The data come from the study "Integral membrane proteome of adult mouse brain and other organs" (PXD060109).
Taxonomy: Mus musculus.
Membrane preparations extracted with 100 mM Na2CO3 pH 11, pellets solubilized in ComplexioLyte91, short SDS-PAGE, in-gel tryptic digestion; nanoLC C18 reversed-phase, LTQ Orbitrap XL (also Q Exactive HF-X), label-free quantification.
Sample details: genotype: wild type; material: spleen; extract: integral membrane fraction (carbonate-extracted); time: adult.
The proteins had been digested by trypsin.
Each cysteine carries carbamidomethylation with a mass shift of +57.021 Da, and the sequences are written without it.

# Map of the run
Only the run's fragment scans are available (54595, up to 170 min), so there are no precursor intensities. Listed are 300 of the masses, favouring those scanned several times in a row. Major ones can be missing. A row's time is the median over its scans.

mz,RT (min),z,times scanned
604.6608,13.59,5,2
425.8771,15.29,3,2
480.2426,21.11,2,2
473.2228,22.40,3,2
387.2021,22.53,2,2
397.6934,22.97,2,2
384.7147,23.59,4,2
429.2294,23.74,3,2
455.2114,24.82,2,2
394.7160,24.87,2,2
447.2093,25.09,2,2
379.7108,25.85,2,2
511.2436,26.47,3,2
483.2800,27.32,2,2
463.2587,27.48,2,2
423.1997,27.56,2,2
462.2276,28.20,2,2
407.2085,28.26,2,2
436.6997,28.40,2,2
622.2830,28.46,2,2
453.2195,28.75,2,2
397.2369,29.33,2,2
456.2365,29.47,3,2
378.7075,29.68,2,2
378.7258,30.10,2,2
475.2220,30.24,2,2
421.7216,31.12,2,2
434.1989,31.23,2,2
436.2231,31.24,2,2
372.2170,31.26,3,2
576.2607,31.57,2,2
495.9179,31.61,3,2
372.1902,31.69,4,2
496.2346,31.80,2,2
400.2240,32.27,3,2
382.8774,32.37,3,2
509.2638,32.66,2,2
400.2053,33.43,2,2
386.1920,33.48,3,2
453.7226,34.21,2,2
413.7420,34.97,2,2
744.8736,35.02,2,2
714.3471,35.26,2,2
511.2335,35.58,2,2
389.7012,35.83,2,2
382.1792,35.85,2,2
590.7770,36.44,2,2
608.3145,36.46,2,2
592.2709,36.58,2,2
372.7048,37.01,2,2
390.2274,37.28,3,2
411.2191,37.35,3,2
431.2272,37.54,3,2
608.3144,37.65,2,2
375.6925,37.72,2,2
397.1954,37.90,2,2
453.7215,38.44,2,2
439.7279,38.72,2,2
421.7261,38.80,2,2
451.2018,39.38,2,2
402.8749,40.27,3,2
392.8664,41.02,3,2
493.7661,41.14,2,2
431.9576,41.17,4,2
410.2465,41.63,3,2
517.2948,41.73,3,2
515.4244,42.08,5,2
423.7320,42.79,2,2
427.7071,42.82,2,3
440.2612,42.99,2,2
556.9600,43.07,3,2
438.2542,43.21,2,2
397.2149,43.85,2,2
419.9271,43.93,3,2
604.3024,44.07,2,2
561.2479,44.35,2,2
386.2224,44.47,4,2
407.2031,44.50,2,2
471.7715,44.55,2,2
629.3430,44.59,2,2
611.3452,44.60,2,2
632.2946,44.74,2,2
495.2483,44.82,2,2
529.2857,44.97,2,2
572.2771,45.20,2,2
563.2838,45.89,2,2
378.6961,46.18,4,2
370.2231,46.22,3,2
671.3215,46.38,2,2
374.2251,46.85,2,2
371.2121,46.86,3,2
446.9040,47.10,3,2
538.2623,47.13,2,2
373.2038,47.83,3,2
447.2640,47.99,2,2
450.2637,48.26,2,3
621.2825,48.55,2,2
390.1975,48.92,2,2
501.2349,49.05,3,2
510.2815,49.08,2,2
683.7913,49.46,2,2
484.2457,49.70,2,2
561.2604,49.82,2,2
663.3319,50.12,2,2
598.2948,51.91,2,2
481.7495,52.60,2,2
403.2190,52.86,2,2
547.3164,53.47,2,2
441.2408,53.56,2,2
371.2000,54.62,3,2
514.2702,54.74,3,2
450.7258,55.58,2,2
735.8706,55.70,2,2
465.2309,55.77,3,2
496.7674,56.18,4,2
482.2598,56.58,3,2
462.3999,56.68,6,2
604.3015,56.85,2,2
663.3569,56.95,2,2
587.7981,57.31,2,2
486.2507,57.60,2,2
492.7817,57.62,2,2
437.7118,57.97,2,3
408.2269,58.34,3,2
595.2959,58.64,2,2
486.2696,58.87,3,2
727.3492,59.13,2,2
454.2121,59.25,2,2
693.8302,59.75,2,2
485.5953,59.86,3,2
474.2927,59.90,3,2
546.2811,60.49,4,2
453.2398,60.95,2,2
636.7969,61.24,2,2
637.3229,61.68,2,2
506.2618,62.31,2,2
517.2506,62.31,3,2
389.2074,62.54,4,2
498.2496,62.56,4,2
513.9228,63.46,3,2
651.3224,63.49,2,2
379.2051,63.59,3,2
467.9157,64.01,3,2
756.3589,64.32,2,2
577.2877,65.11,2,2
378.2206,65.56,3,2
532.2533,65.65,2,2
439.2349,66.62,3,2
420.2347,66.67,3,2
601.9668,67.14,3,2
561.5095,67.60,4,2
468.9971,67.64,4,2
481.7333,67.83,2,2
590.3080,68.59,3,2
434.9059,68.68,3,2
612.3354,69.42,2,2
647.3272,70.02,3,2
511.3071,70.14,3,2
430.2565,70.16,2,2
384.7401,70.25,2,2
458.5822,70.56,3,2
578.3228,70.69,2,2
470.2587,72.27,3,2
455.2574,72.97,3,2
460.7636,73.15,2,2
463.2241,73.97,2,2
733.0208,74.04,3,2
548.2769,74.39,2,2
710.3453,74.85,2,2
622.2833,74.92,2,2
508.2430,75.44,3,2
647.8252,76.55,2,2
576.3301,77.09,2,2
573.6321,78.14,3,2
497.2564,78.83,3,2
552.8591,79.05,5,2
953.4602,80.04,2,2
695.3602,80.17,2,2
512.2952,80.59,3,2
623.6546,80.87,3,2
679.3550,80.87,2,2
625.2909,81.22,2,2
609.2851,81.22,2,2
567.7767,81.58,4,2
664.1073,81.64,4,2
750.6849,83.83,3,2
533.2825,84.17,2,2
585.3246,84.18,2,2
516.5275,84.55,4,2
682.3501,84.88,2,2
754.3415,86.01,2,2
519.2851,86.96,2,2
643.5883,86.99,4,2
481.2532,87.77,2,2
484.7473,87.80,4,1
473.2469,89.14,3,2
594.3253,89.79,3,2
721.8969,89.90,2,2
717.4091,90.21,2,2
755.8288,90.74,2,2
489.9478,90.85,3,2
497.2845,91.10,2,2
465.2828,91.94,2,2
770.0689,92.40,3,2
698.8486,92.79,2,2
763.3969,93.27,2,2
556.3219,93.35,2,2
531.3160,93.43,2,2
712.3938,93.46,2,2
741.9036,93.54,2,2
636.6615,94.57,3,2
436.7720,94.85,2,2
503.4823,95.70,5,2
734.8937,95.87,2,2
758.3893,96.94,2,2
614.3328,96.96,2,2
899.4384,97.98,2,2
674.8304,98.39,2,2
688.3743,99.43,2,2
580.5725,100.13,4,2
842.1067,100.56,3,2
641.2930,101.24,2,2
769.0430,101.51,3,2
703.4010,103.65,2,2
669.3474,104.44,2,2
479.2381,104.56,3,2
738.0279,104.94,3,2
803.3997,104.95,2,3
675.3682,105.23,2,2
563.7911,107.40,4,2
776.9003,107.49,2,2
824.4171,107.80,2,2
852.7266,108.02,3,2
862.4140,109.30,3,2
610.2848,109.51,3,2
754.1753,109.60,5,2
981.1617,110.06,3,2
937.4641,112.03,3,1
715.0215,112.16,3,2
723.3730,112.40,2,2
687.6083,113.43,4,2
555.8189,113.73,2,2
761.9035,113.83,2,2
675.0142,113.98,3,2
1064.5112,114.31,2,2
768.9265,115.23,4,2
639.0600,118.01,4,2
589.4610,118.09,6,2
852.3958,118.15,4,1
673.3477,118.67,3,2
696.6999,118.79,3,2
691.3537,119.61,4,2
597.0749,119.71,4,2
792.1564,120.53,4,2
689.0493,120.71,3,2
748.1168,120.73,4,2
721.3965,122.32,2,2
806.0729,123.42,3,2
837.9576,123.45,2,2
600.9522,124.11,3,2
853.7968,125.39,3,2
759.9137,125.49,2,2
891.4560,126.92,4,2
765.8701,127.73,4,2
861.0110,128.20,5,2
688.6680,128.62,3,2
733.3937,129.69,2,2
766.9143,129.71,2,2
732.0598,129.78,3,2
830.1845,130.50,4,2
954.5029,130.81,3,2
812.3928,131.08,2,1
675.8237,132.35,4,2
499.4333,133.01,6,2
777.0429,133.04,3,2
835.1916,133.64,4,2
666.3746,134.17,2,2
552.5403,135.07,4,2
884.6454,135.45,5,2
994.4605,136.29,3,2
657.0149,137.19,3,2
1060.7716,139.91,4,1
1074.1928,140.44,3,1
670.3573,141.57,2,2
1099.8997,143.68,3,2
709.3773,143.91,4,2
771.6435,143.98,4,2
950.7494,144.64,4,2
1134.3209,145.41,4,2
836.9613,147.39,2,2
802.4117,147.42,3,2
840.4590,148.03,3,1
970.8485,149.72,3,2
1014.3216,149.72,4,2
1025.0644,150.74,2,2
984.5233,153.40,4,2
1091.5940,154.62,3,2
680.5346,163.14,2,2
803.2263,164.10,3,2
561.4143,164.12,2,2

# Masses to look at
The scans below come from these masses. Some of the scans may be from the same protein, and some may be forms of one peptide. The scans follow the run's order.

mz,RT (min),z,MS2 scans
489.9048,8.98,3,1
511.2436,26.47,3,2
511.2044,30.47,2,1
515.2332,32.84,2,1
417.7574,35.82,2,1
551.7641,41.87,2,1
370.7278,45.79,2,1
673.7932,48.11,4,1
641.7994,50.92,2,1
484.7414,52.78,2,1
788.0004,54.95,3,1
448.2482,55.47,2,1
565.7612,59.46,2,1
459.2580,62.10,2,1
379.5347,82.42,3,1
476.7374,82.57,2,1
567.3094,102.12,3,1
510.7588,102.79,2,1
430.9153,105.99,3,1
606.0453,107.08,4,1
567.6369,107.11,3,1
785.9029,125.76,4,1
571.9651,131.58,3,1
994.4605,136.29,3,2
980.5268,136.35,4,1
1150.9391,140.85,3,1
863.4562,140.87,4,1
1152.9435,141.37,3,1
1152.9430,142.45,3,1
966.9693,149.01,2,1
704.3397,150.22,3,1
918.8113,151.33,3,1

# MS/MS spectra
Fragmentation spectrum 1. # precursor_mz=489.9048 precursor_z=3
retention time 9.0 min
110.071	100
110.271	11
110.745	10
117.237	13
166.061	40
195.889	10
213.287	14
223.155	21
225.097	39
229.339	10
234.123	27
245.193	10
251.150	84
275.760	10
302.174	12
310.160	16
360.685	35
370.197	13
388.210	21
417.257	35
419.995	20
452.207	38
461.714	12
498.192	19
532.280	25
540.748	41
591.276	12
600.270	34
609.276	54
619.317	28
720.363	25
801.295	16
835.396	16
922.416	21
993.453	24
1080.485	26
Best hit: LHHSASDTSDKNR
Probability: 99%
Protein: Rho GTPase-activating protein 15 (Arhgap15, Q811M1)
Peak annotations: [(417.257, "y3"), (532.280, "y4"), (619.317, "y5"), (310.160, "y5(2+)"), (720.363, "y6"), (360.685, "y6(2+)"), (835.396, "y7"), (922.416, "y8"), (461.714, "y8(2+)"), (993.453, "y9"), (1080.485, "y10"), (540.748, "y10(2+)"), (609.276, "y11(2+)"), (452.207, "y12(3+)"), (251.150, "b2"), (388.210, "b3"), (600.270, "y11-18(2+)"), (370.197, "b3-18"), (223.155, "a2"), (225.097, "HS internal"), (110.071, "immonium H")]

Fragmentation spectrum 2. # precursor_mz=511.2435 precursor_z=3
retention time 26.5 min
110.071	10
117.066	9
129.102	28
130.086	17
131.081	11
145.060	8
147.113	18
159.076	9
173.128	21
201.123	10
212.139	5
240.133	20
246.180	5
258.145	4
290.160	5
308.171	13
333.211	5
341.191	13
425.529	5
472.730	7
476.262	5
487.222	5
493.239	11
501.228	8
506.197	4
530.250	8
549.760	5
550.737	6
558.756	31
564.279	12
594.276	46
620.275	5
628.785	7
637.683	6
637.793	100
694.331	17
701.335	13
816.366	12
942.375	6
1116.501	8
Best hit: GSLSAGDKDHACSVK
Probability: 99%
Protein: Prostacyclin synthase (Ptgis, O35074)
Peak annotations: [(147.113, "y1"), (246.180, "y2"), (333.211, "y3"), (493.239, "y4"), (564.279, "y5"), (701.335, "y6"), (816.366, "y7"), (472.730, "y8(2+)"), (530.250, "y9(2+)"), (1116.501, "y10"), (558.756, "y10(2+)"), (594.276, "y11(2+)"), (637.793, "y12(2+)"), (425.529, "y12(3+)"), (694.331, "y13(2+)"), (145.060, "b2"), (258.145, "b3"), (129.102, "y1-18"), (130.086, "y1-17"), (549.760, "y10-18(2+)"), (628.785, "y12-18(2+)"), (240.133, "b3-18"), (117.066, "a2"), (131.081, "SA-28 internal"), (159.076, "SA internal"), (173.128, "SL-28 internal"), (201.123, "SL internal"), (110.071, "immonium H")]

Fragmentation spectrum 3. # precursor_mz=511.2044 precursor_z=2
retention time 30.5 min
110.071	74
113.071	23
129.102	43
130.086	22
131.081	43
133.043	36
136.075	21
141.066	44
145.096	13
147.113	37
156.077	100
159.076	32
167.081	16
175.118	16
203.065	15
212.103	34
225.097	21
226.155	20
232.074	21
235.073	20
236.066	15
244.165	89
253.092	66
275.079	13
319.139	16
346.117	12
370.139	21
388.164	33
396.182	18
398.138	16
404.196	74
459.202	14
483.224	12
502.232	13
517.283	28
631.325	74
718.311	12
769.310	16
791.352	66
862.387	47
Best hit: DHYDATYH
Probability: 40%
Protein: Uncharacterized protein (Q8BR82), if the peptide is right
Peak annotations: [(156.077, "y1"), (319.139, "y2"), (769.310, "y6"), (253.092, "b2"), (398.138, "b3-18"), (225.097, "a2"), (388.164, "a3"), (110.071, "immonium H"), (136.075, "immonium Y")]

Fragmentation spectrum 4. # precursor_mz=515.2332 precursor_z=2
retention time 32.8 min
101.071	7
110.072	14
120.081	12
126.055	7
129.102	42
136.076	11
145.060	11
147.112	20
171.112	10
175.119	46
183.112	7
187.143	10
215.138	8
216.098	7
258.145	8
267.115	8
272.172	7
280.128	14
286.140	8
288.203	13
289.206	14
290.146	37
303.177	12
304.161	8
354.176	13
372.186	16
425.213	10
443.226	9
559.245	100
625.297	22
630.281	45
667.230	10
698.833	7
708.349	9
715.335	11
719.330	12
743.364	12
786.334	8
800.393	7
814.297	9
Best hit: not identified

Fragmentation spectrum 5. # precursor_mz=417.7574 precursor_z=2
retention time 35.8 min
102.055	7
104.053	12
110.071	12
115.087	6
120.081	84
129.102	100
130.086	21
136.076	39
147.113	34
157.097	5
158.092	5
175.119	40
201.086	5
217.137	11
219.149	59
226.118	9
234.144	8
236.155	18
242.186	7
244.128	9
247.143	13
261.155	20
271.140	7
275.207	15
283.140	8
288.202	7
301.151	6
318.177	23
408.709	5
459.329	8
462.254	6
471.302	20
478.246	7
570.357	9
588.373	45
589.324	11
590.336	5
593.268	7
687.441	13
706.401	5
Best hit: FVEAIKK
Probability: 99%
Protein: Rho GTPase-activating protein 15 (Arhgap15, Q811M1)
Peak annotations: [(147.113, "y1"), (275.207, "y2"), (459.329, "y4"), (588.373, "y5"), (687.441, "y6"), (247.143, "b2"), (129.102, "y1-18"), (130.086, "y1-17"), (570.357, "y5-18"), (219.149, "a2"), (201.086, "EA internal"), (242.186, "IK internal"), (102.055, "immonium E"), (120.081, "immonium F")]

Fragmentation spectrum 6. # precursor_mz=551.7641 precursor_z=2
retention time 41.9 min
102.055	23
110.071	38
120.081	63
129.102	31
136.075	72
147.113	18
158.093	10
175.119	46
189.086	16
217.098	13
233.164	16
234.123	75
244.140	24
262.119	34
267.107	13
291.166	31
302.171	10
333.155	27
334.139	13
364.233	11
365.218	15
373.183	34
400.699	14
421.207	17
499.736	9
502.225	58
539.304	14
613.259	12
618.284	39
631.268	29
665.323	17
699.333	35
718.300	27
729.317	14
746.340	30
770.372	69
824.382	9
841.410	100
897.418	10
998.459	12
Best hit: NFAACNHLR
Probability: 99%
Protein: Pancreatic triacylglycerol lipase (Pnlip, Q6P8U6) (or a close relative)
Peak annotations: [(175.119, "y1"), (539.304, "y4"), (699.333, "y5"), (770.372, "y6"), (841.410, "y7"), (421.207, "y7(2+)"), (262.119, "b2"), (333.155, "b3"), (158.093, "y1-17"), (824.382, "y7-17"), (234.123, "a2"), (110.071, "immonium H"), (120.081, "immonium F")]

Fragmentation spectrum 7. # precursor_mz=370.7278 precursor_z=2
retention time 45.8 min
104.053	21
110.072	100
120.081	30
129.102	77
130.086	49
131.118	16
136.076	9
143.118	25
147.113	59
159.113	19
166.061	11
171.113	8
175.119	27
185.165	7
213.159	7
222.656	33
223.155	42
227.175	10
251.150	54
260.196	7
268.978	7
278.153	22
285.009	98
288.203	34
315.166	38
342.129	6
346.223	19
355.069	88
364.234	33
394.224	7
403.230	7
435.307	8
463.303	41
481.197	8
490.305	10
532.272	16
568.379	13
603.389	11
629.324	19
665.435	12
Best hit: no reliable match

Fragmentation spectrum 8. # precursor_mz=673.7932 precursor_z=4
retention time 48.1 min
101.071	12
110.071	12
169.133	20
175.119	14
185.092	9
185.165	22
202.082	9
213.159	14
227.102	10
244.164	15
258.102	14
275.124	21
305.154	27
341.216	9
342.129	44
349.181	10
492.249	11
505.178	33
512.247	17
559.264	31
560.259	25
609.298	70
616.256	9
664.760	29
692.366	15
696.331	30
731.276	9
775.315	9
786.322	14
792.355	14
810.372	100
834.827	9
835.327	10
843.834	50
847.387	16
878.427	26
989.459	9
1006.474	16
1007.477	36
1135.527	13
Best hit: HHDDPEKEQDNPEDPVNSPYSSR
Probability: 99%
Protein: Glucose-6-phosphate exchanger SLC37A2 (Slc37a2, Q9WU81)
Peak annotations: [(175.119, "y1"), (349.181, "y3"), (512.247, "y4"), (609.298, "y5"), (305.154, "y5(2+)"), (696.331, "y6"), (810.372, "y7"), (275.124, "b2"), (505.178, "b4"), (731.276, "b6"), (616.256, "b10(2+)"), (786.322, "b13(2+)"), (843.834, "b14(2+)"), (792.355, "y7-18"), (989.459, "y9-17"), (664.760, "b11-17(2+)"), (834.827, "b14-18(2+)"), (835.327, "b14-17(2+)"), (185.092, "SP internal"), (202.082, "NS internal"), (227.102, "PE internal"), (342.129, "DPE internal"), (101.071, "immonium Q"), (110.071, "immonium H")]
Probably co-isolated: VLQEGETVTM(+15.99)PK/2 at m/z 674.34, with b2 213.159, y2 244.164, b3 341.216, y4 492.249, y6 692.366, y8 878.427, y9 1007.477, y10 1135.527

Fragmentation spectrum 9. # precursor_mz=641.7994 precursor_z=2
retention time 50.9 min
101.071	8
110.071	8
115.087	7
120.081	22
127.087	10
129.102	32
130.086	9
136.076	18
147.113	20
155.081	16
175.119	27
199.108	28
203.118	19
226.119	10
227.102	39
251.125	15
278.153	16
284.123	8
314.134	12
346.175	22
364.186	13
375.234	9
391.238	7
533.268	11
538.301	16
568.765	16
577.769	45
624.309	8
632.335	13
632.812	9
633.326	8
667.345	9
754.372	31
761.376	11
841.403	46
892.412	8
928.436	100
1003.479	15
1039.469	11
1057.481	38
Best hit: AGPESSSEYSIR
Probability: 99%
Protein: Transmembrane channel-like protein 8 (Tmc8, Q7TN58)
Peak annotations: [(175.119, "y1"), (375.234, "y3"), (538.301, "y4"), (667.345, "y5"), (754.372, "y6"), (841.403, "y7"), (928.436, "y8"), (1057.481, "y9"), (577.769, "y10(2+)"), (226.119, "b3"), (1039.469, "y9-18"), (568.765, "y10-18(2+)"), (101.071, "a2"), (127.087, "GP-28 internal"), (155.081, "GP internal"), (199.108, "PE-28 internal"), (227.102, "PE internal"), (284.123, "GPE internal"), (314.134, "PES internal"), (346.175, "YSI-18 internal"), (364.186, "YSI internal"), (136.076, "immonium Y")]

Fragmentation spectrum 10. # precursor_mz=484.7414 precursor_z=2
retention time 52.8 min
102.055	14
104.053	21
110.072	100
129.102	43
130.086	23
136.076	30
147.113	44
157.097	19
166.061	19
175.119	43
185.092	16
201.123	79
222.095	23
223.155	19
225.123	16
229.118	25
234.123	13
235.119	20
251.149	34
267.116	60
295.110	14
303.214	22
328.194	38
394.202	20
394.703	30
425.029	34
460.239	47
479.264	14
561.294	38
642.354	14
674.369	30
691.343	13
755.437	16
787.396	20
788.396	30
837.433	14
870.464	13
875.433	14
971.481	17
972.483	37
Best hit: MYLTPSEK
Probability: 99%
Protein: Cytoplasmic FMR1-interacting protein 1 (Cyfip1, Q7TMB8) (or a close relative)
Peak annotations: [(147.113, "y1"), (460.239, "y4"), (674.369, "y6"), (837.433, "y7"), (295.110, "b2"), (129.102, "y1-18"), (130.086, "y1-17"), (267.116, "a2"), (102.055, "immonium E"), (104.053, "immonium M"), (136.076, "immonium Y")]

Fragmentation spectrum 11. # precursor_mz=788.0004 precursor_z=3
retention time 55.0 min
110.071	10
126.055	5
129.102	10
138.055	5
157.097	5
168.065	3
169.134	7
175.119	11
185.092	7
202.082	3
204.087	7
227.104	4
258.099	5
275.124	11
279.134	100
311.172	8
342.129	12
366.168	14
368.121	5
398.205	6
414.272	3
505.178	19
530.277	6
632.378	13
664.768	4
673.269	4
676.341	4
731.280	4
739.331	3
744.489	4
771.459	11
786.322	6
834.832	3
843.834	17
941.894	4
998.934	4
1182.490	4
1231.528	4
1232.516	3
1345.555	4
Relative to scan 8, this peptide measures about 330.16 Da lighter. Shared peaks include scan 8's b2, b4, b6, b13(2+) and b14(2+). Shifted by that mass: scan 8's y5 to 279.134 (y2 here), y6 to 366.168 (y3 here).
Best hit: HHDDPEKEQDNPEDPVNSPY
Probability: 90%
Protein: Glucose-6-phosphate exchanger SLC37A2 (Slc37a2, Q9WU81)
Peak annotations: [(279.134, "y2"), (366.168, "y3"), (676.341, "y6"), (275.124, "b2"), (505.178, "b4"), (731.280, "b6"), (1345.555, "b11"), (673.269, "b11(2+)"), (786.322, "b13(2+)"), (843.834, "b14(2+)"), (941.894, "b16(2+)"), (998.934, "b17(2+)"), (664.768, "b11-17(2+)"), (834.832, "b14-18(2+)"), (157.097, "SP-28 internal"), (185.092, "SP internal"), (202.082, "NS internal"), (227.104, "PE internal"), (311.172, "PVN internal"), (342.129, "DPE internal"), (368.121, "HDD internal"), (398.205, "PVNS internal"), (110.071, "immonium H")]

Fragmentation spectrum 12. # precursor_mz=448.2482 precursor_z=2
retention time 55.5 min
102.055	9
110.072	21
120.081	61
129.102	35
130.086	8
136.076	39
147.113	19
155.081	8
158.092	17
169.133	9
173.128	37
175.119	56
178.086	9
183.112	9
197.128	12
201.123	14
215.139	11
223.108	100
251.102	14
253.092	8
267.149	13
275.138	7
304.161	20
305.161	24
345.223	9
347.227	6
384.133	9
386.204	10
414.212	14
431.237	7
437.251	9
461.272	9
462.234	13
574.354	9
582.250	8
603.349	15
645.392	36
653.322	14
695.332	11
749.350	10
Best hit: SYAINSIK
Probability: 99%
Protein: Prostacyclin synthase (Ptgis, O35074)
Peak annotations: [(147.113, "y1"), (347.227, "y3"), (461.272, "y4"), (574.354, "y5"), (645.392, "y6"), (251.102, "b2"), (129.102, "y1-18"), (130.086, "y1-17"), (223.108, "a2"), (386.204, "AINS internal"), (462.234, "YAIN internal"), (136.076, "immonium Y")]

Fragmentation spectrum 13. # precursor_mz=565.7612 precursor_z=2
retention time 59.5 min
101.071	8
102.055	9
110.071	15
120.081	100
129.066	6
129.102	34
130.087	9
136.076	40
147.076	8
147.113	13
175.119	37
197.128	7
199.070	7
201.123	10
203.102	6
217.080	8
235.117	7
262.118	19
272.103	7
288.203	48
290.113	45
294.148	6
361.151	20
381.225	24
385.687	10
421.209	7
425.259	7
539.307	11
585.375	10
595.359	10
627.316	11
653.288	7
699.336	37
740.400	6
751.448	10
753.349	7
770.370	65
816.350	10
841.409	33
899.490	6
Against scan 6, this peptide measures about 27.99 Da heavier. Recurring here: scan 6's y1, y4, y5, y6, y7 and y7(2+). Shifted by that mass: that scan's b2 to 290.113, b3 to 361.151.
Best hit: (+27.99)-NFAACNHLR
Probability: 90%
Protein: Pancreatic triacylglycerol lipase (Pnlip, Q6P8U6) (or a close relative)
Peak annotations: [(175.119, "y1"), (288.203, "y2"), (425.259, "y3"), (539.307, "y4"), (699.336, "y5"), (770.370, "y6"), (385.687, "y6(2+)"), (841.409, "y7"), (421.209, "y7(2+)"), (290.113, "b2"), (361.151, "b3"), (753.349, "y6-17"), (272.103, "b2-18"), (262.118, "a2"), (110.071, "immonium H"), (120.081, "immonium F")]

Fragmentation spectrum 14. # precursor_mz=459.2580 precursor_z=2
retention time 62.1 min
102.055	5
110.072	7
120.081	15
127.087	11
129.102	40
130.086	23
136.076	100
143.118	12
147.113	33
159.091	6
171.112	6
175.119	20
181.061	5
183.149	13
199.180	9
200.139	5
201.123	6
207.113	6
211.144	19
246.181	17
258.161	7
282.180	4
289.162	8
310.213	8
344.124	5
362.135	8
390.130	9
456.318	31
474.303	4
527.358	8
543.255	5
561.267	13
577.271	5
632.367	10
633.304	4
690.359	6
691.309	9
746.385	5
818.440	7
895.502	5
Best hit: VWEAATIK
Probability: 75%
Protein: Transmembrane channel-like protein 8 (Tmc8, Q7TN58), if the peptide is right
Peak annotations: [(147.113, "y1"), (632.367, "y6"), (818.440, "y7"), (129.102, "y1-18"), (130.086, "y1-17"), (258.161, "a2"), (102.055, "immonium E"), (159.091, "immonium W")]

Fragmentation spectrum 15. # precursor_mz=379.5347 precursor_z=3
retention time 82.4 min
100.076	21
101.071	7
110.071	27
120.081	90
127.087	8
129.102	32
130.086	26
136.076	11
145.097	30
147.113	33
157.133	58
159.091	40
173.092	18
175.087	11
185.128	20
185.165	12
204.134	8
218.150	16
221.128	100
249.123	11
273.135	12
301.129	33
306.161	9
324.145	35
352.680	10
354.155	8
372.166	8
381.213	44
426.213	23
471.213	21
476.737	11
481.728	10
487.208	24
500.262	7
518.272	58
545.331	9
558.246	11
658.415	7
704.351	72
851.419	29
Best hit: LATFWHYAK
Probability: 99%
Protein: ATP synthase F(0) complex subunit g, mitochondrial (Atp5mg, Q9CPQ8)
Peak annotations: [(147.113, "y1"), (218.150, "y2"), (381.213, "y3"), (518.272, "y4"), (704.351, "y5"), (352.680, "y5(2+)"), (851.419, "y6"), (426.213, "y6(2+)"), (476.737, "y7(2+)"), (185.128, "b2"), (129.102, "y1-18"), (130.086, "y1-17"), (500.262, "y4-18"), (157.133, "a2"), (145.097, "AT-28 internal"), (173.092, "AT internal"), (221.128, "TF-28 internal"), (249.123, "TF internal"), (273.135, "HY-28 internal"), (301.129, "HY internal"), (324.145, "WH internal"), (372.166, "HYA internal"), (471.213, "FWH internal"), (487.208, "WHY internal"), (558.246, "WHYA internal"), (110.071, "immonium H"), (120.081, "immonium F"), (136.076, "immonium Y"), (159.091, "immonium W")]

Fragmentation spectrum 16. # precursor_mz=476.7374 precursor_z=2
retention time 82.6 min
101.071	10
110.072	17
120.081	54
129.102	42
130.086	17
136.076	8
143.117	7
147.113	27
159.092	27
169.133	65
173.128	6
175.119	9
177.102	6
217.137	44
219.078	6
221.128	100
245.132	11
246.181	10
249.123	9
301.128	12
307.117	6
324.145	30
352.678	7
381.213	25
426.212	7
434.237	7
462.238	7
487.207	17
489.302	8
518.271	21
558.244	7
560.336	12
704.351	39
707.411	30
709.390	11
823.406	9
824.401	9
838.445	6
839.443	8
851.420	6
Compared with scan 15, the neutral mass is about 184.12 Da lighter. The peaks in common include scan 15's y1, y3, y4, y5, y5(2+), y6 and y6(2+).
Best hit: TFWHYAK
Probability: 98%
Protein: ATP synthase F(0) complex subunit g, mitochondrial (Atp5mg, Q9CPQ8)
Peak annotations: [(147.113, "y1"), (381.213, "y3"), (518.271, "y4"), (704.351, "y5"), (352.678, "y5(2+)"), (851.420, "y6"), (426.212, "y6(2+)"), (249.123, "b2"), (129.102, "y1-18"), (130.086, "y1-17"), (221.128, "a2"), (301.128, "HY internal"), (324.145, "WH internal"), (487.207, "WHY internal"), (558.244, "WHYA internal"), (110.072, "immonium H"), (120.081, "immonium F"), (136.076, "immonium Y"), (159.092, "immonium W")]

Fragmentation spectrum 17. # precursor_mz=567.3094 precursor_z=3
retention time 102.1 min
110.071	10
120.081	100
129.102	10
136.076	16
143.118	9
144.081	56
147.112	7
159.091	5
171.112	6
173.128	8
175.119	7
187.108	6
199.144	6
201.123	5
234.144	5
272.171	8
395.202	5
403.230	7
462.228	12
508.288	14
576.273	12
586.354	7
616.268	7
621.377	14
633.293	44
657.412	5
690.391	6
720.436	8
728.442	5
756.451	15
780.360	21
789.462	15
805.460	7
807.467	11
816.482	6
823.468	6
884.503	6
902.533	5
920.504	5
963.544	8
Best hit: VTGHILVSLFGNGGNSK
Probability: 99%
Protein: Pancreatic triacylglycerol lipase (Pnlip, Q6P8U6)
Peak annotations: [(147.112, "y1"), (234.144, "y2"), (462.228, "y5"), (576.273, "y6"), (633.293, "y7"), (780.360, "y8"), (201.123, "b2"), (395.202, "b4"), (508.288, "b5"), (720.436, "b7"), (807.467, "b8"), (129.102, "y1-18"), (616.268, "y7-17"), (789.462, "b8-18"), (173.128, "a2"), (187.108, "VS internal"), (110.071, "immonium H"), (120.081, "immonium F")]

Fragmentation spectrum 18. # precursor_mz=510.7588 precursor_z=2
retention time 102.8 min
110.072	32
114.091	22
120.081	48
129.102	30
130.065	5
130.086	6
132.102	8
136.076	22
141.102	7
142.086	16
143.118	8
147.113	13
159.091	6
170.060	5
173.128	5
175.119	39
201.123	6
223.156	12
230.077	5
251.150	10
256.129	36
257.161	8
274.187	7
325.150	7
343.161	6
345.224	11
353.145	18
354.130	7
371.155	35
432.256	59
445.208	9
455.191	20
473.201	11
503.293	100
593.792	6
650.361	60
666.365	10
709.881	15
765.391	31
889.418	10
Best hit: (+27.99)-LNDFASAVR
Probability: 85%
Protein: Cytochrome c oxidase subunit 5A, mitochondrial (Cox5a, P12787)
Peak annotations: [(175.119, "y1"), (274.187, "y2"), (345.224, "y3"), (432.256, "y4"), (503.293, "y5"), (650.361, "y6"), (765.391, "y7"), (142.086, "b1"), (256.129, "b2"), (371.155, "b3"), (257.161, "y2-17"), (353.145, "b3-18"), (354.130, "b3-17"), (114.091, "a1"), (343.161, "a3"), (230.077, "ND internal"), (120.081, "immonium F")]

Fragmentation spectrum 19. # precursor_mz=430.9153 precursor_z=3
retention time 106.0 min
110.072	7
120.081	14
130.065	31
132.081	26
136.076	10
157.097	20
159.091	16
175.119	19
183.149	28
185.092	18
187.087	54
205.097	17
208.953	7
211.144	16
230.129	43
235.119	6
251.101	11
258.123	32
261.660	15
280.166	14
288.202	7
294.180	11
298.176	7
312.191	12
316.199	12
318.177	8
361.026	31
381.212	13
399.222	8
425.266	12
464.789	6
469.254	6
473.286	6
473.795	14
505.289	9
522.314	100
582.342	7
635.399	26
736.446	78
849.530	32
Best hit: AWSPLTLPHIR
Probability: 99%
Protein: Beta-1,4-N-acetyl-galactosaminyl transferase 1 (B4galnt1, A0A1Z4EAV4)
Peak annotations: [(175.119, "y1"), (288.202, "y2"), (425.266, "y3"), (522.314, "y4"), (261.660, "y4(2+)"), (635.399, "y5"), (736.446, "y6"), (849.530, "y7"), (473.795, "y8(2+)"), (316.199, "y8(3+)"), (258.123, "b2"), (505.289, "y4-17"), (464.789, "y8-18(2+)"), (230.129, "a2"), (157.097, "SP-28 internal"), (183.149, "PL-28 internal"), (185.092, "SP internal"), (211.144, "PL internal"), (235.119, "PH internal"), (280.166, "SPL-18 internal"), (294.180, "PLT-18 internal"), (298.176, "SPL internal"), (312.191, "PLT internal"), (399.222, "SPLT internal"), (110.072, "immonium H"), (159.091, "immonium W")]

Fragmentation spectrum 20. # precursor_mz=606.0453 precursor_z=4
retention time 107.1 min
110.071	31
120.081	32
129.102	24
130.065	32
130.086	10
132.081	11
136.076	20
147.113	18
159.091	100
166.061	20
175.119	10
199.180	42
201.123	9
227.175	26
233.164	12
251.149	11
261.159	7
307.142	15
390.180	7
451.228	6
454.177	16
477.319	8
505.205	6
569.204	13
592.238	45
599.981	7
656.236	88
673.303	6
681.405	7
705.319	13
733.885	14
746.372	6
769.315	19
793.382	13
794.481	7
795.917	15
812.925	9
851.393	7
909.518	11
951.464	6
Best hit: IIIHGFIDKGEENWLSDM(+15.99)CK
Probability: 99%
Protein: Pancreatic triacylglycerol lipase (Pnlip, Q6P8U6)
Peak annotations: [(147.113, "y1"), (307.142, "y2"), (454.177, "y3"), (569.204, "y4"), (656.236, "y5"), (769.315, "y6"), (227.175, "b2"), (477.319, "b4"), (681.405, "b6"), (794.481, "b7"), (909.518, "b8"), (733.885, "b13(2+)"), (129.102, "y1-18"), (130.086, "y1-17"), (390.180, "y3-64"), (505.205, "y4-64"), (592.238, "y5-64"), (705.319, "y6-64"), (199.180, "a2"), (201.123, "LS internal"), (233.164, "FI-28 internal"), (251.149, "IH internal"), (261.159, "FI internal"), (110.071, "immonium H"), (120.081, "immonium F"), (159.091, "immonium W")]

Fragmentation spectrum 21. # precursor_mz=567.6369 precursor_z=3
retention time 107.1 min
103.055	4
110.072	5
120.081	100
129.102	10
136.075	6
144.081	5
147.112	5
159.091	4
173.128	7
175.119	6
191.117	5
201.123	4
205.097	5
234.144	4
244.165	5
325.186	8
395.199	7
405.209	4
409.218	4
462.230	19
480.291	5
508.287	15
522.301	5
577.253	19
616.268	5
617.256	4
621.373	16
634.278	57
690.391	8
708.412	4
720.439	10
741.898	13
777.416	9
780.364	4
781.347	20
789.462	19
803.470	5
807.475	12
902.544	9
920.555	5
Compared with scan 17, this peptide measures about 0.98 Da heavier. The peaks in common include that scan's b2, b4, b5, b7, b8, y1, y2 and y5. Shifted by that mass: scan 17's y6 to 577.253, y7 to 634.278, y8 to 781.347.
Best hit: VTGHILVSLFGN(+0.98)GGNSK
Probability: 98%
Protein: Pancreatic triacylglycerol lipase (Pnlip, Q6P8U6)
Peak annotations: [(147.112, "y1"), (234.144, "y2"), (405.209, "y4"), (462.230, "y5"), (577.253, "y6"), (634.278, "y7"), (781.347, "y8"), (201.123, "b2"), (395.199, "b4"), (508.287, "b5"), (621.373, "b6"), (720.439, "b7"), (807.475, "b8"), (920.555, "b9"), (129.102, "y1-18"), (616.268, "y7-18"), (617.256, "y7-17"), (789.462, "b8-18"), (902.544, "b9-18"), (173.128, "a2"), (480.291, "a5"), (205.097, "FG internal"), (409.218, "TGHI internal"), (110.072, "immonium H"), (120.081, "immonium F")]

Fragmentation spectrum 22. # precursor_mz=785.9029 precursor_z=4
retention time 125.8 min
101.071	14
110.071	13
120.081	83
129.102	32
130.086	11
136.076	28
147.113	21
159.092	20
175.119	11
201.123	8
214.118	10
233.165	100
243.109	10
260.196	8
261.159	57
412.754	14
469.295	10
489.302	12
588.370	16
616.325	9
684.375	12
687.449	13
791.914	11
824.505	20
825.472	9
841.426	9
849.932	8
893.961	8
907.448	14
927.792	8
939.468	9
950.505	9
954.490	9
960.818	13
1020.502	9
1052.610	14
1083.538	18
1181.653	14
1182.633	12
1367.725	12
Best hit: FIVNQEEKLNLDDSQWEDIHVVTGALK
Probability: 99%
Protein: Rho GTPase-activating protein 15 (Arhgap15, Q811M1)
Peak annotations: [(147.113, "y1"), (260.196, "y2"), (489.302, "y5"), (588.370, "y6"), (687.449, "y7"), (824.505, "y8"), (412.754, "y8(2+)"), (469.295, "y9(2+)"), (1052.610, "y10"), (1181.653, "y11"), (1367.725, "y12"), (684.375, "y12(2+)"), (791.914, "y14(2+)"), (1020.502, "y18(2+)"), (927.792, "y24(3+)"), (960.818, "y25(3+)"), (261.159, "b2"), (129.102, "y1-18"), (130.086, "y1-17"), (954.490, "y17-18(2+)"), (233.165, "a2"), (201.123, "VT internal"), (214.118, "VN internal"), (243.109, "NQ internal"), (101.071, "immonium Q"), (110.071, "immonium H"), (120.081, "immonium F"), (159.092, "immonium W")]

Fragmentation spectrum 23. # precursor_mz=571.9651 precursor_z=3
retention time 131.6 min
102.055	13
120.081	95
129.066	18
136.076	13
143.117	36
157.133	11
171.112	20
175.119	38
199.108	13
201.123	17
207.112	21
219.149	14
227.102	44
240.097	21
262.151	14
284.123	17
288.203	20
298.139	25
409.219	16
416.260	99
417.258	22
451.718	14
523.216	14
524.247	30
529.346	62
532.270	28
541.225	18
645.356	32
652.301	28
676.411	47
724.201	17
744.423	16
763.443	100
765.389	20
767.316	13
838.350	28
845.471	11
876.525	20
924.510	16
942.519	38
Best hit: EQGPEPEAISFLGALR
Probability: 99%
Protein: Glucose-6-phosphate exchanger SLC37A2 (Slc37a2, Q9WU81)
Peak annotations: [(175.119, "y1"), (288.203, "y2"), (416.260, "y4"), (529.346, "y5"), (676.411, "y6"), (763.443, "y7"), (876.525, "y8"), (541.225, "b5"), (767.316, "b7"), (838.350, "b8"), (240.097, "b2-18"), (523.216, "b5-18"), (102.055, "a1"), (129.066, "GA internal"), (143.117, "LG-28 internal"), (171.112, "LG internal"), (199.108, "PE-28 internal"), (201.123, "IS internal"), (227.102, "PE internal"), (284.123, "GPE internal"), (298.139, "PEA internal"), (120.081, "immonium F")]

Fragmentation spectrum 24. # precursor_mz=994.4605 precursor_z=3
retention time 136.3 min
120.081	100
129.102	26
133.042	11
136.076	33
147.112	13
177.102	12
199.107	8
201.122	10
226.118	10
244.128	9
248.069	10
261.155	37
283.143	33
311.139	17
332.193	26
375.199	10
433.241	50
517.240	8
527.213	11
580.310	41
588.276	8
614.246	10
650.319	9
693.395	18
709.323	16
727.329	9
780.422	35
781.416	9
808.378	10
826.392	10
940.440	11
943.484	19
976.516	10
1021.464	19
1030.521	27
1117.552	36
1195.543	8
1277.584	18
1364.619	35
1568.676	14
Best hit: FYTDSIVNPTGFAGFSCSSYSLFTANK
Probability: 99%
Protein: Pancreatic triacylglycerol lipase (Pnlip, Q6P8U6)
Peak annotations: [(147.112, "y1"), (261.155, "y2"), (332.193, "y3"), (433.241, "y4"), (580.310, "y5"), (693.395, "y6"), (780.422, "y7"), (943.484, "y8"), (1030.521, "y9"), (1117.552, "y10"), (1277.584, "y11"), (1364.619, "y12"), (1021.464, "y19(2+)"), (311.139, "b2"), (527.213, "b4"), (614.246, "b5"), (727.329, "b6"), (826.392, "b7"), (940.440, "b8"), (129.102, "y1-18"), (244.128, "y2-17"), (709.323, "b6-18"), (808.378, "b7-18"), (283.143, "a2"), (199.107, "PT internal"), (201.122, "SI internal"), (248.069, "SC internal"), (120.081, "immonium F"), (133.042, "immonium C(cam)"), (136.076, "immonium Y")]

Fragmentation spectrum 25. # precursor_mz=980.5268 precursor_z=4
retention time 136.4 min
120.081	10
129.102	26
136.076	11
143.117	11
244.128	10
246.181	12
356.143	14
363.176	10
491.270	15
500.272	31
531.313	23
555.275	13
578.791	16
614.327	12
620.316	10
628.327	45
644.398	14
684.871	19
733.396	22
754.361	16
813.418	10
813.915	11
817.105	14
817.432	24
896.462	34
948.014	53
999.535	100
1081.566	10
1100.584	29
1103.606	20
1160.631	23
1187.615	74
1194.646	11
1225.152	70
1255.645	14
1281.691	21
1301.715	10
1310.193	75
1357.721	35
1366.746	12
Best hit: AGPHKEIYPYVIQELRPTLNELGISTPEELGLDKV
Probability: 99%
Protein: Cytochrome c oxidase subunit 5A, mitochondrial (Cox5a, P12787)
Peak annotations: [(246.181, "y2"), (531.313, "y5"), (644.398, "y6"), (999.535, "y9"), (500.272, "y9(2+)"), (1100.584, "y10"), (1187.615, "y11"), (1357.721, "y13"), (363.176, "b4"), (491.270, "b5"), (620.316, "b6"), (733.396, "b7"), (896.462, "b8"), (578.791, "b10(2+)"), (1255.645, "b11"), (628.327, "b11(2+)"), (684.871, "b12(2+)"), (813.418, "b14(2+)"), (948.014, "b16(2+)"), (1103.606, "b19(2+)"), (1160.631, "b20(2+)"), (1225.152, "b21(2+)"), (817.105, "b21(3+)"), (1281.691, "b22(2+)"), (1310.193, "b23(2+)"), (1366.746, "b24(2+)"), (244.128, "DK internal"), (356.143, "PEE internal"), (555.275, "PTLNE internal"), (136.076, "immonium Y"), (813.915, "b14(2+) iso1"), (817.432, "b21(3+) iso1")]

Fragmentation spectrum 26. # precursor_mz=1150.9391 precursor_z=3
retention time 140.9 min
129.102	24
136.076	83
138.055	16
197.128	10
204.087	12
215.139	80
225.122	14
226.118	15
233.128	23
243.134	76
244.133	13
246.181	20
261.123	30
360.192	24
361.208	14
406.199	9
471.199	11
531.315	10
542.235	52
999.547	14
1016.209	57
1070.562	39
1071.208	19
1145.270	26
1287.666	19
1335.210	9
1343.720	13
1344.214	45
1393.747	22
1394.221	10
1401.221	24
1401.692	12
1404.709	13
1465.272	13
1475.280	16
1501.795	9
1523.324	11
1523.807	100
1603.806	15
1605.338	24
Best hit: EIYPYVIQELRPTLNELGISTPEELGLDKV plus a sodium ion in place of a proton (+21.982 Da), site not determined
Probability: 40%
Protein: Cytochrome c oxidase subunit 5A, mitochondrial (Cox5a, P12787), if the peptide is right
Peak annotations: [(246.181, "y2"), (361.208, "y3"), (531.315, "y5"), (1343.720, "y24(2+)"), (1523.324, "y27(2+)"), (243.134, "b2"), (406.199, "b3"), (1501.795, "b12"), (1603.806, "y15-18"), (1335.210, "y24-17(2+)"), (225.122, "b2-18"), (215.139, "a2"), (1145.270, "precursor-17(3+)"), (360.192, "PYV internal"), (136.076, "immonium Y")]

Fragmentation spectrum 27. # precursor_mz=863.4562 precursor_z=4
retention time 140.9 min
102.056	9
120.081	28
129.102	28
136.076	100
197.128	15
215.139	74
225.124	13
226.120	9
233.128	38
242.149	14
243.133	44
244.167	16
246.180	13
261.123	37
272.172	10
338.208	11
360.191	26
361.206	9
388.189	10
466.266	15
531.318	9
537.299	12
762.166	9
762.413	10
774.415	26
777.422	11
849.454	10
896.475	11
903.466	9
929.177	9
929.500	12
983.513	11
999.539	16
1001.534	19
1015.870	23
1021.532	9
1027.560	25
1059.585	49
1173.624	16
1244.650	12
Best hit: EIYPYVIQELRPTLNELGISTPEELGLDKV with a sodium ion in place of a proton (+21.982 Da) (unlocalised)
Probability: 40%
Protein: Cytochrome c oxidase subunit 5A, mitochondrial (Cox5a, P12787), if the peptide is right
Peak annotations: [(246.180, "y2"), (361.206, "y3"), (531.318, "y5"), (1021.532, "y9"), (929.177, "y25(3+)"), (983.513, "y26(3+)"), (1015.870, "y27(3+)"), (243.133, "b2"), (225.124, "b2-18"), (388.189, "b3-18"), (849.454, "b14-18(2+)"), (1027.560, "b17-18(2+)"), (102.056, "a1"), (215.139, "a2"), (233.128, "YP-28 internal"), (242.149, "IQ internal"), (261.123, "YP internal"), (360.191, "PYV internal"), (136.076, "immonium Y")]

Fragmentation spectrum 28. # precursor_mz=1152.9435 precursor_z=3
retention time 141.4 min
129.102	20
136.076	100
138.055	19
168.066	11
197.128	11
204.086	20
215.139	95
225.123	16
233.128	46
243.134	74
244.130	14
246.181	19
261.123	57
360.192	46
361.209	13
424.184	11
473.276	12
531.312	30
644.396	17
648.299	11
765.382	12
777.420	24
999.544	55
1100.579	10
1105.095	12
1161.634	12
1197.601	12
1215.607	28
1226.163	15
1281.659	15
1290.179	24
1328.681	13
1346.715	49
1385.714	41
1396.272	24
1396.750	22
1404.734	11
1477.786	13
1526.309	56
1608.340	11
Relative to scan 25, the neutral mass is about 462.27 Da lighter. Shared peaks include scan 25's y2, y5, y6, y9 and y10.
Best hit: EIYPYVIQELRPTLNELGIS(+27.99)TPEELGLDKV
Probability: 85%
Protein: Cytochrome c oxidase subunit 5A, mitochondrial (Cox5a, P12787)
Peak annotations: [(246.181, "y2"), (361.209, "y3"), (531.312, "y5"), (644.396, "y6"), (999.544, "y9"), (1100.579, "y10"), (1215.607, "y11"), (1328.681, "y12"), (1385.714, "y13"), (1105.095, "y20(2+)"), (1161.634, "y21(2+)"), (1226.163, "y22(2+)"), (1290.179, "y23(2+)"), (1346.715, "y24(2+)"), (1396.272, "y25(2+)"), (1477.786, "y26(2+)"), (1526.309, "y27(2+)"), (243.134, "b2"), (765.382, "b6"), (1404.734, "b11"), (1197.601, "y11-18"), (1281.659, "y23-17(2+)"), (225.123, "b2-18"), (648.299, "b5-18"), (215.139, "a2"), (233.128, "YP-28 internal"), (244.130, "DK internal"), (261.123, "YP internal"), (360.192, "PYV internal"), (424.184, "YPY internal"), (473.276, "PYVI internal"), (136.076, "immonium Y")]

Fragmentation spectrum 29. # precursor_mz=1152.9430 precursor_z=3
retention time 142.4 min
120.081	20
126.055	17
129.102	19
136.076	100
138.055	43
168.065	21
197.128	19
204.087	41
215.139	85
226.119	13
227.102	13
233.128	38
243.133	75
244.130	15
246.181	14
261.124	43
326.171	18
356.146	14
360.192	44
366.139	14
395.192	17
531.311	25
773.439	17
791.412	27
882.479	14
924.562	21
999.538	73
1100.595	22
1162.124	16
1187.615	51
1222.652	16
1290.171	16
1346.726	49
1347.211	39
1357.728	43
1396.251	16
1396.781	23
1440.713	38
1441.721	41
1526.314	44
Best hit: EIYPYVIQELRPT(+27.99)LNELGISTPEELGLDKV
Probability: 35%
Protein: Cytochrome c oxidase subunit 5A, mitochondrial (Cox5a, P12787), if the peptide is right
Peak annotations: [(246.181, "y2"), (531.311, "y5"), (773.439, "y7"), (999.538, "y9"), (1100.595, "y10"), (1187.615, "y11"), (1357.728, "y13"), (1290.171, "y23(2+)"), (1346.726, "y24(2+)"), (1396.251, "y25(2+)"), (1526.314, "y27(2+)"), (243.133, "b2"), (791.412, "y15-18(2+)"), (215.139, "a2"), (227.102, "PT(+27.99) internal"), (233.128, "YP-28 internal"), (244.130, "DK internal"), (261.124, "YP internal"), (356.146, "PEE internal"), (360.192, "PYV internal"), (136.076, "immonium Y")]

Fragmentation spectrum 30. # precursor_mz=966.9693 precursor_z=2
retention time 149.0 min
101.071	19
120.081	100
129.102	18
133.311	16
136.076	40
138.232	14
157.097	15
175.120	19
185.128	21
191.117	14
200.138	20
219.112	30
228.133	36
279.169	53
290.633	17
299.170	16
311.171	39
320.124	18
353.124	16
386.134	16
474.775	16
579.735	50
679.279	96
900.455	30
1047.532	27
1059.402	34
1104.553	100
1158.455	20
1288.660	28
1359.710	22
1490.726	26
Best hit: unassigned

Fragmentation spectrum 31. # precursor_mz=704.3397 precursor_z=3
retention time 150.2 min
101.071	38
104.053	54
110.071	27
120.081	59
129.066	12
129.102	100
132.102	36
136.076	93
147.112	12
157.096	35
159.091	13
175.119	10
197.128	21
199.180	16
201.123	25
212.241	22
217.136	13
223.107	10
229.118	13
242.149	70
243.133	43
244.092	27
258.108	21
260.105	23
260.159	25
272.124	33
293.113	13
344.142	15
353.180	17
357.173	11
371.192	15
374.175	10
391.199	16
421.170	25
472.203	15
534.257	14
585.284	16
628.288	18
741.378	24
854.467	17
Best hit: GVDLDQLLDMSYEQLMQL
Probability: 90%
Protein: Small ribosomal subunit protein uS19 (Rps15, P62843)
Peak annotations: [(132.102, "y1"), (260.159, "y2"), (391.199, "y3"), (157.096, "b2"), (272.124, "b3"), (628.288, "b6"), (741.378, "b7"), (854.467, "b8"), (242.149, "y2-18"), (243.133, "y2-17"), (374.175, "y3-17"), (129.102, "a2"), (201.123, "DL-28 internal"), (229.118, "DL internal"), (244.092, "DQ internal"), (258.108, "EQ internal"), (260.105, "MQ internal"), (293.113, "YE internal"), (344.142, "DLD internal"), (353.180, "EQL-18 internal"), (357.173, "LDQ internal"), (371.192, "EQL internal"), (421.170, "YEQ internal"), (472.203, "DLDQ internal"), (534.257, "YEQL internal"), (101.071, "immonium Q"), (104.053, "immonium M"), (136.076, "immonium Y")]

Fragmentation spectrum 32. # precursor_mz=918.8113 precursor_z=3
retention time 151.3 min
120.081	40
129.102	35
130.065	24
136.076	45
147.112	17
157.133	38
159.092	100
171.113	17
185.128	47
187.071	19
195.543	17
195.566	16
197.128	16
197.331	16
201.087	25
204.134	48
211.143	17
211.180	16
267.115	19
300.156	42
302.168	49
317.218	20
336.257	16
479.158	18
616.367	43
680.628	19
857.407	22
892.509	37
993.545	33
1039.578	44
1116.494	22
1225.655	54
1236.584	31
Best hit: EAVLNGLVATEVWM(+15.99)WFYIGEIIGK
Probability: 90%
Protein: ATP synthase F(0) complex subunit g, mitochondrial (Atp5mg, Q9CPQ8)
Peak annotations: [(147.112, "y1"), (204.134, "y2"), (317.218, "y3"), (616.367, "y6"), (892.509, "y8"), (1039.578, "y9"), (1225.655, "y10"), (201.087, "b2"), (300.156, "b3"), (129.102, "y1-18"), (171.113, "AV internal"), (187.071, "GE internal"), (120.081, "immonium F"), (136.076, "immonium Y"), (159.092, "immonium W")]

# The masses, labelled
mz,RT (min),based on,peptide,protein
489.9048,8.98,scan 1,LHHSASDTSDKNR,Arhgap15
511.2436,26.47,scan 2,GSLSAGDKDHACSVK,Ptgis
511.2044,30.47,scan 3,DHYDATYH (only a guess),"Uncharacterized protein (Q8BR82), if the peptide is right"
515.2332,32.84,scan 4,unknown,-
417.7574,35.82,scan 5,FVEAIKK,Arhgap15
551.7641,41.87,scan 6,NFAACNHLR,Pnlip (or a close relative)
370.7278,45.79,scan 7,unknown,-
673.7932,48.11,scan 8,HHDDPEKEQDNPEDPVNSPYSSR,Slc37a2
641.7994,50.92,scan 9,AGPESSSEYSIR,Tmc8
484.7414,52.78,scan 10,MYLTPSEK,Cyfip1 (or a close relative)
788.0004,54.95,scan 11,HHDDPEKEQDNPEDPVNSPY,Slc37a2
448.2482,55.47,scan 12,SYAINSIK,Ptgis
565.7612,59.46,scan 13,(+27.99)-NFAACNHLR,Pnlip (or a close relative)
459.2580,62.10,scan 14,VWEAATIK (uncertain),"Tmc8, if the peptide is right"
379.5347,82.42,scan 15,LATFWHYAK,Atp5mg
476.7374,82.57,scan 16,TFWHYAK,Atp5mg
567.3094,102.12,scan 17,VTGHILVSLFGNGGNSK,Pnlip
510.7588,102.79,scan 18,(+27.99)-LNDFASAVR,Cox5a
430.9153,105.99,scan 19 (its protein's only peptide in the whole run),AWSPLTLPHIR,B4galnt1 (rests on one peptide)
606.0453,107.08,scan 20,IIIHGFIDKGEENWLSDM(+15.99)CK,Pnlip
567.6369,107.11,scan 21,VTGHILVSLFGN(+0.98)GGNSK,Pnlip
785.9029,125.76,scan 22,FIVNQEEKLNLDDSQWEDIHVVTGALK,Arhgap15
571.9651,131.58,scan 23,EQGPEPEAISFLGALR,Slc37a2
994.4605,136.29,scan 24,FYTDSIVNPTGFAGFSCSSYSLFTANK,Pnlip
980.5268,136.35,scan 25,AGPHKEIYPYVIQELRPTLNELGISTPEELGLDKV,Cox5a
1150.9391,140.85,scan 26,EIYPYVIQELRPTLNELGISTPEELGLDKV + a sodium ion in place of a proton (+21.982 Da) (site open) (only a guess),"Cox5a, if the peptide is right"
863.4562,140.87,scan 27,"EIYPYVIQELRPTLNELGISTPEELGLDKV and a sodium ion in place of a proton (+21.982 Da), position not fixed by the fragments (only a guess)","Cox5a, if the peptide is right"
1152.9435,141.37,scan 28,EIYPYVIQELRPTLNELGIS(+27.99)TPEELGLDKV,Cox5a
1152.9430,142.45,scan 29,EIYPYVIQELRPT(+27.99)LNELGISTPEELGLDKV (only a guess),"Cox5a, if the peptide is right"
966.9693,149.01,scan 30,unknown,-
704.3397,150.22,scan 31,GVDLDQLLDMSYEQLMQL,Rps15
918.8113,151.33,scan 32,EAVLNGLVATEVWM(+15.99)WFYIGEIIGK,Atp5mg

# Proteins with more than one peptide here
- Scans 1, 5 and 22: 3 peptides of Rho GTPase-activating protein 15 (Arhgap15, Q811M1). These scans cover residues 244-256, 336-362 and 381-387 of its 481 residues.
- Scans 2 and 12: 2 peptides of Prostacyclin synthase (Ptgis, O35074). These scans cover residues 221-235 and 446-453 of its 501 residues.
- Scans 6, 13, 17, 20, 21 and 24: 4 peptides of Pancreatic triacylglycerol lipase (Pnlip, Q6P8U6). These scans cover residues 89-108, 274-282, 286-312 and 368-384 of its 465 residues. 1 of the peptides could also come from a close relative.
- Scans 8, 11 and 23: 3 peptides of Glucose-6-phosphate exchanger SLC37A2 (Slc37a2, Q9WU81). These scans cover residues 243-265 and 278-293 of its 501 residues.
- Scans 15, 16 and 32: 3 peptides of ATP synthase F(0) complex subunit g, mitochondrial (Atp5mg, Q9CPQ8). These scans cover residues 27-35 and 72-95 of its 103 residues.
- Scans 18, 25 and 28: 3 peptides of Cytochrome c oxidase subunit 5A, mitochondrial (Cox5a, P12787). These scans cover residues 95-103 and 112-146 of its 146 residues. Scans 26, 27 and 29 may belong here too.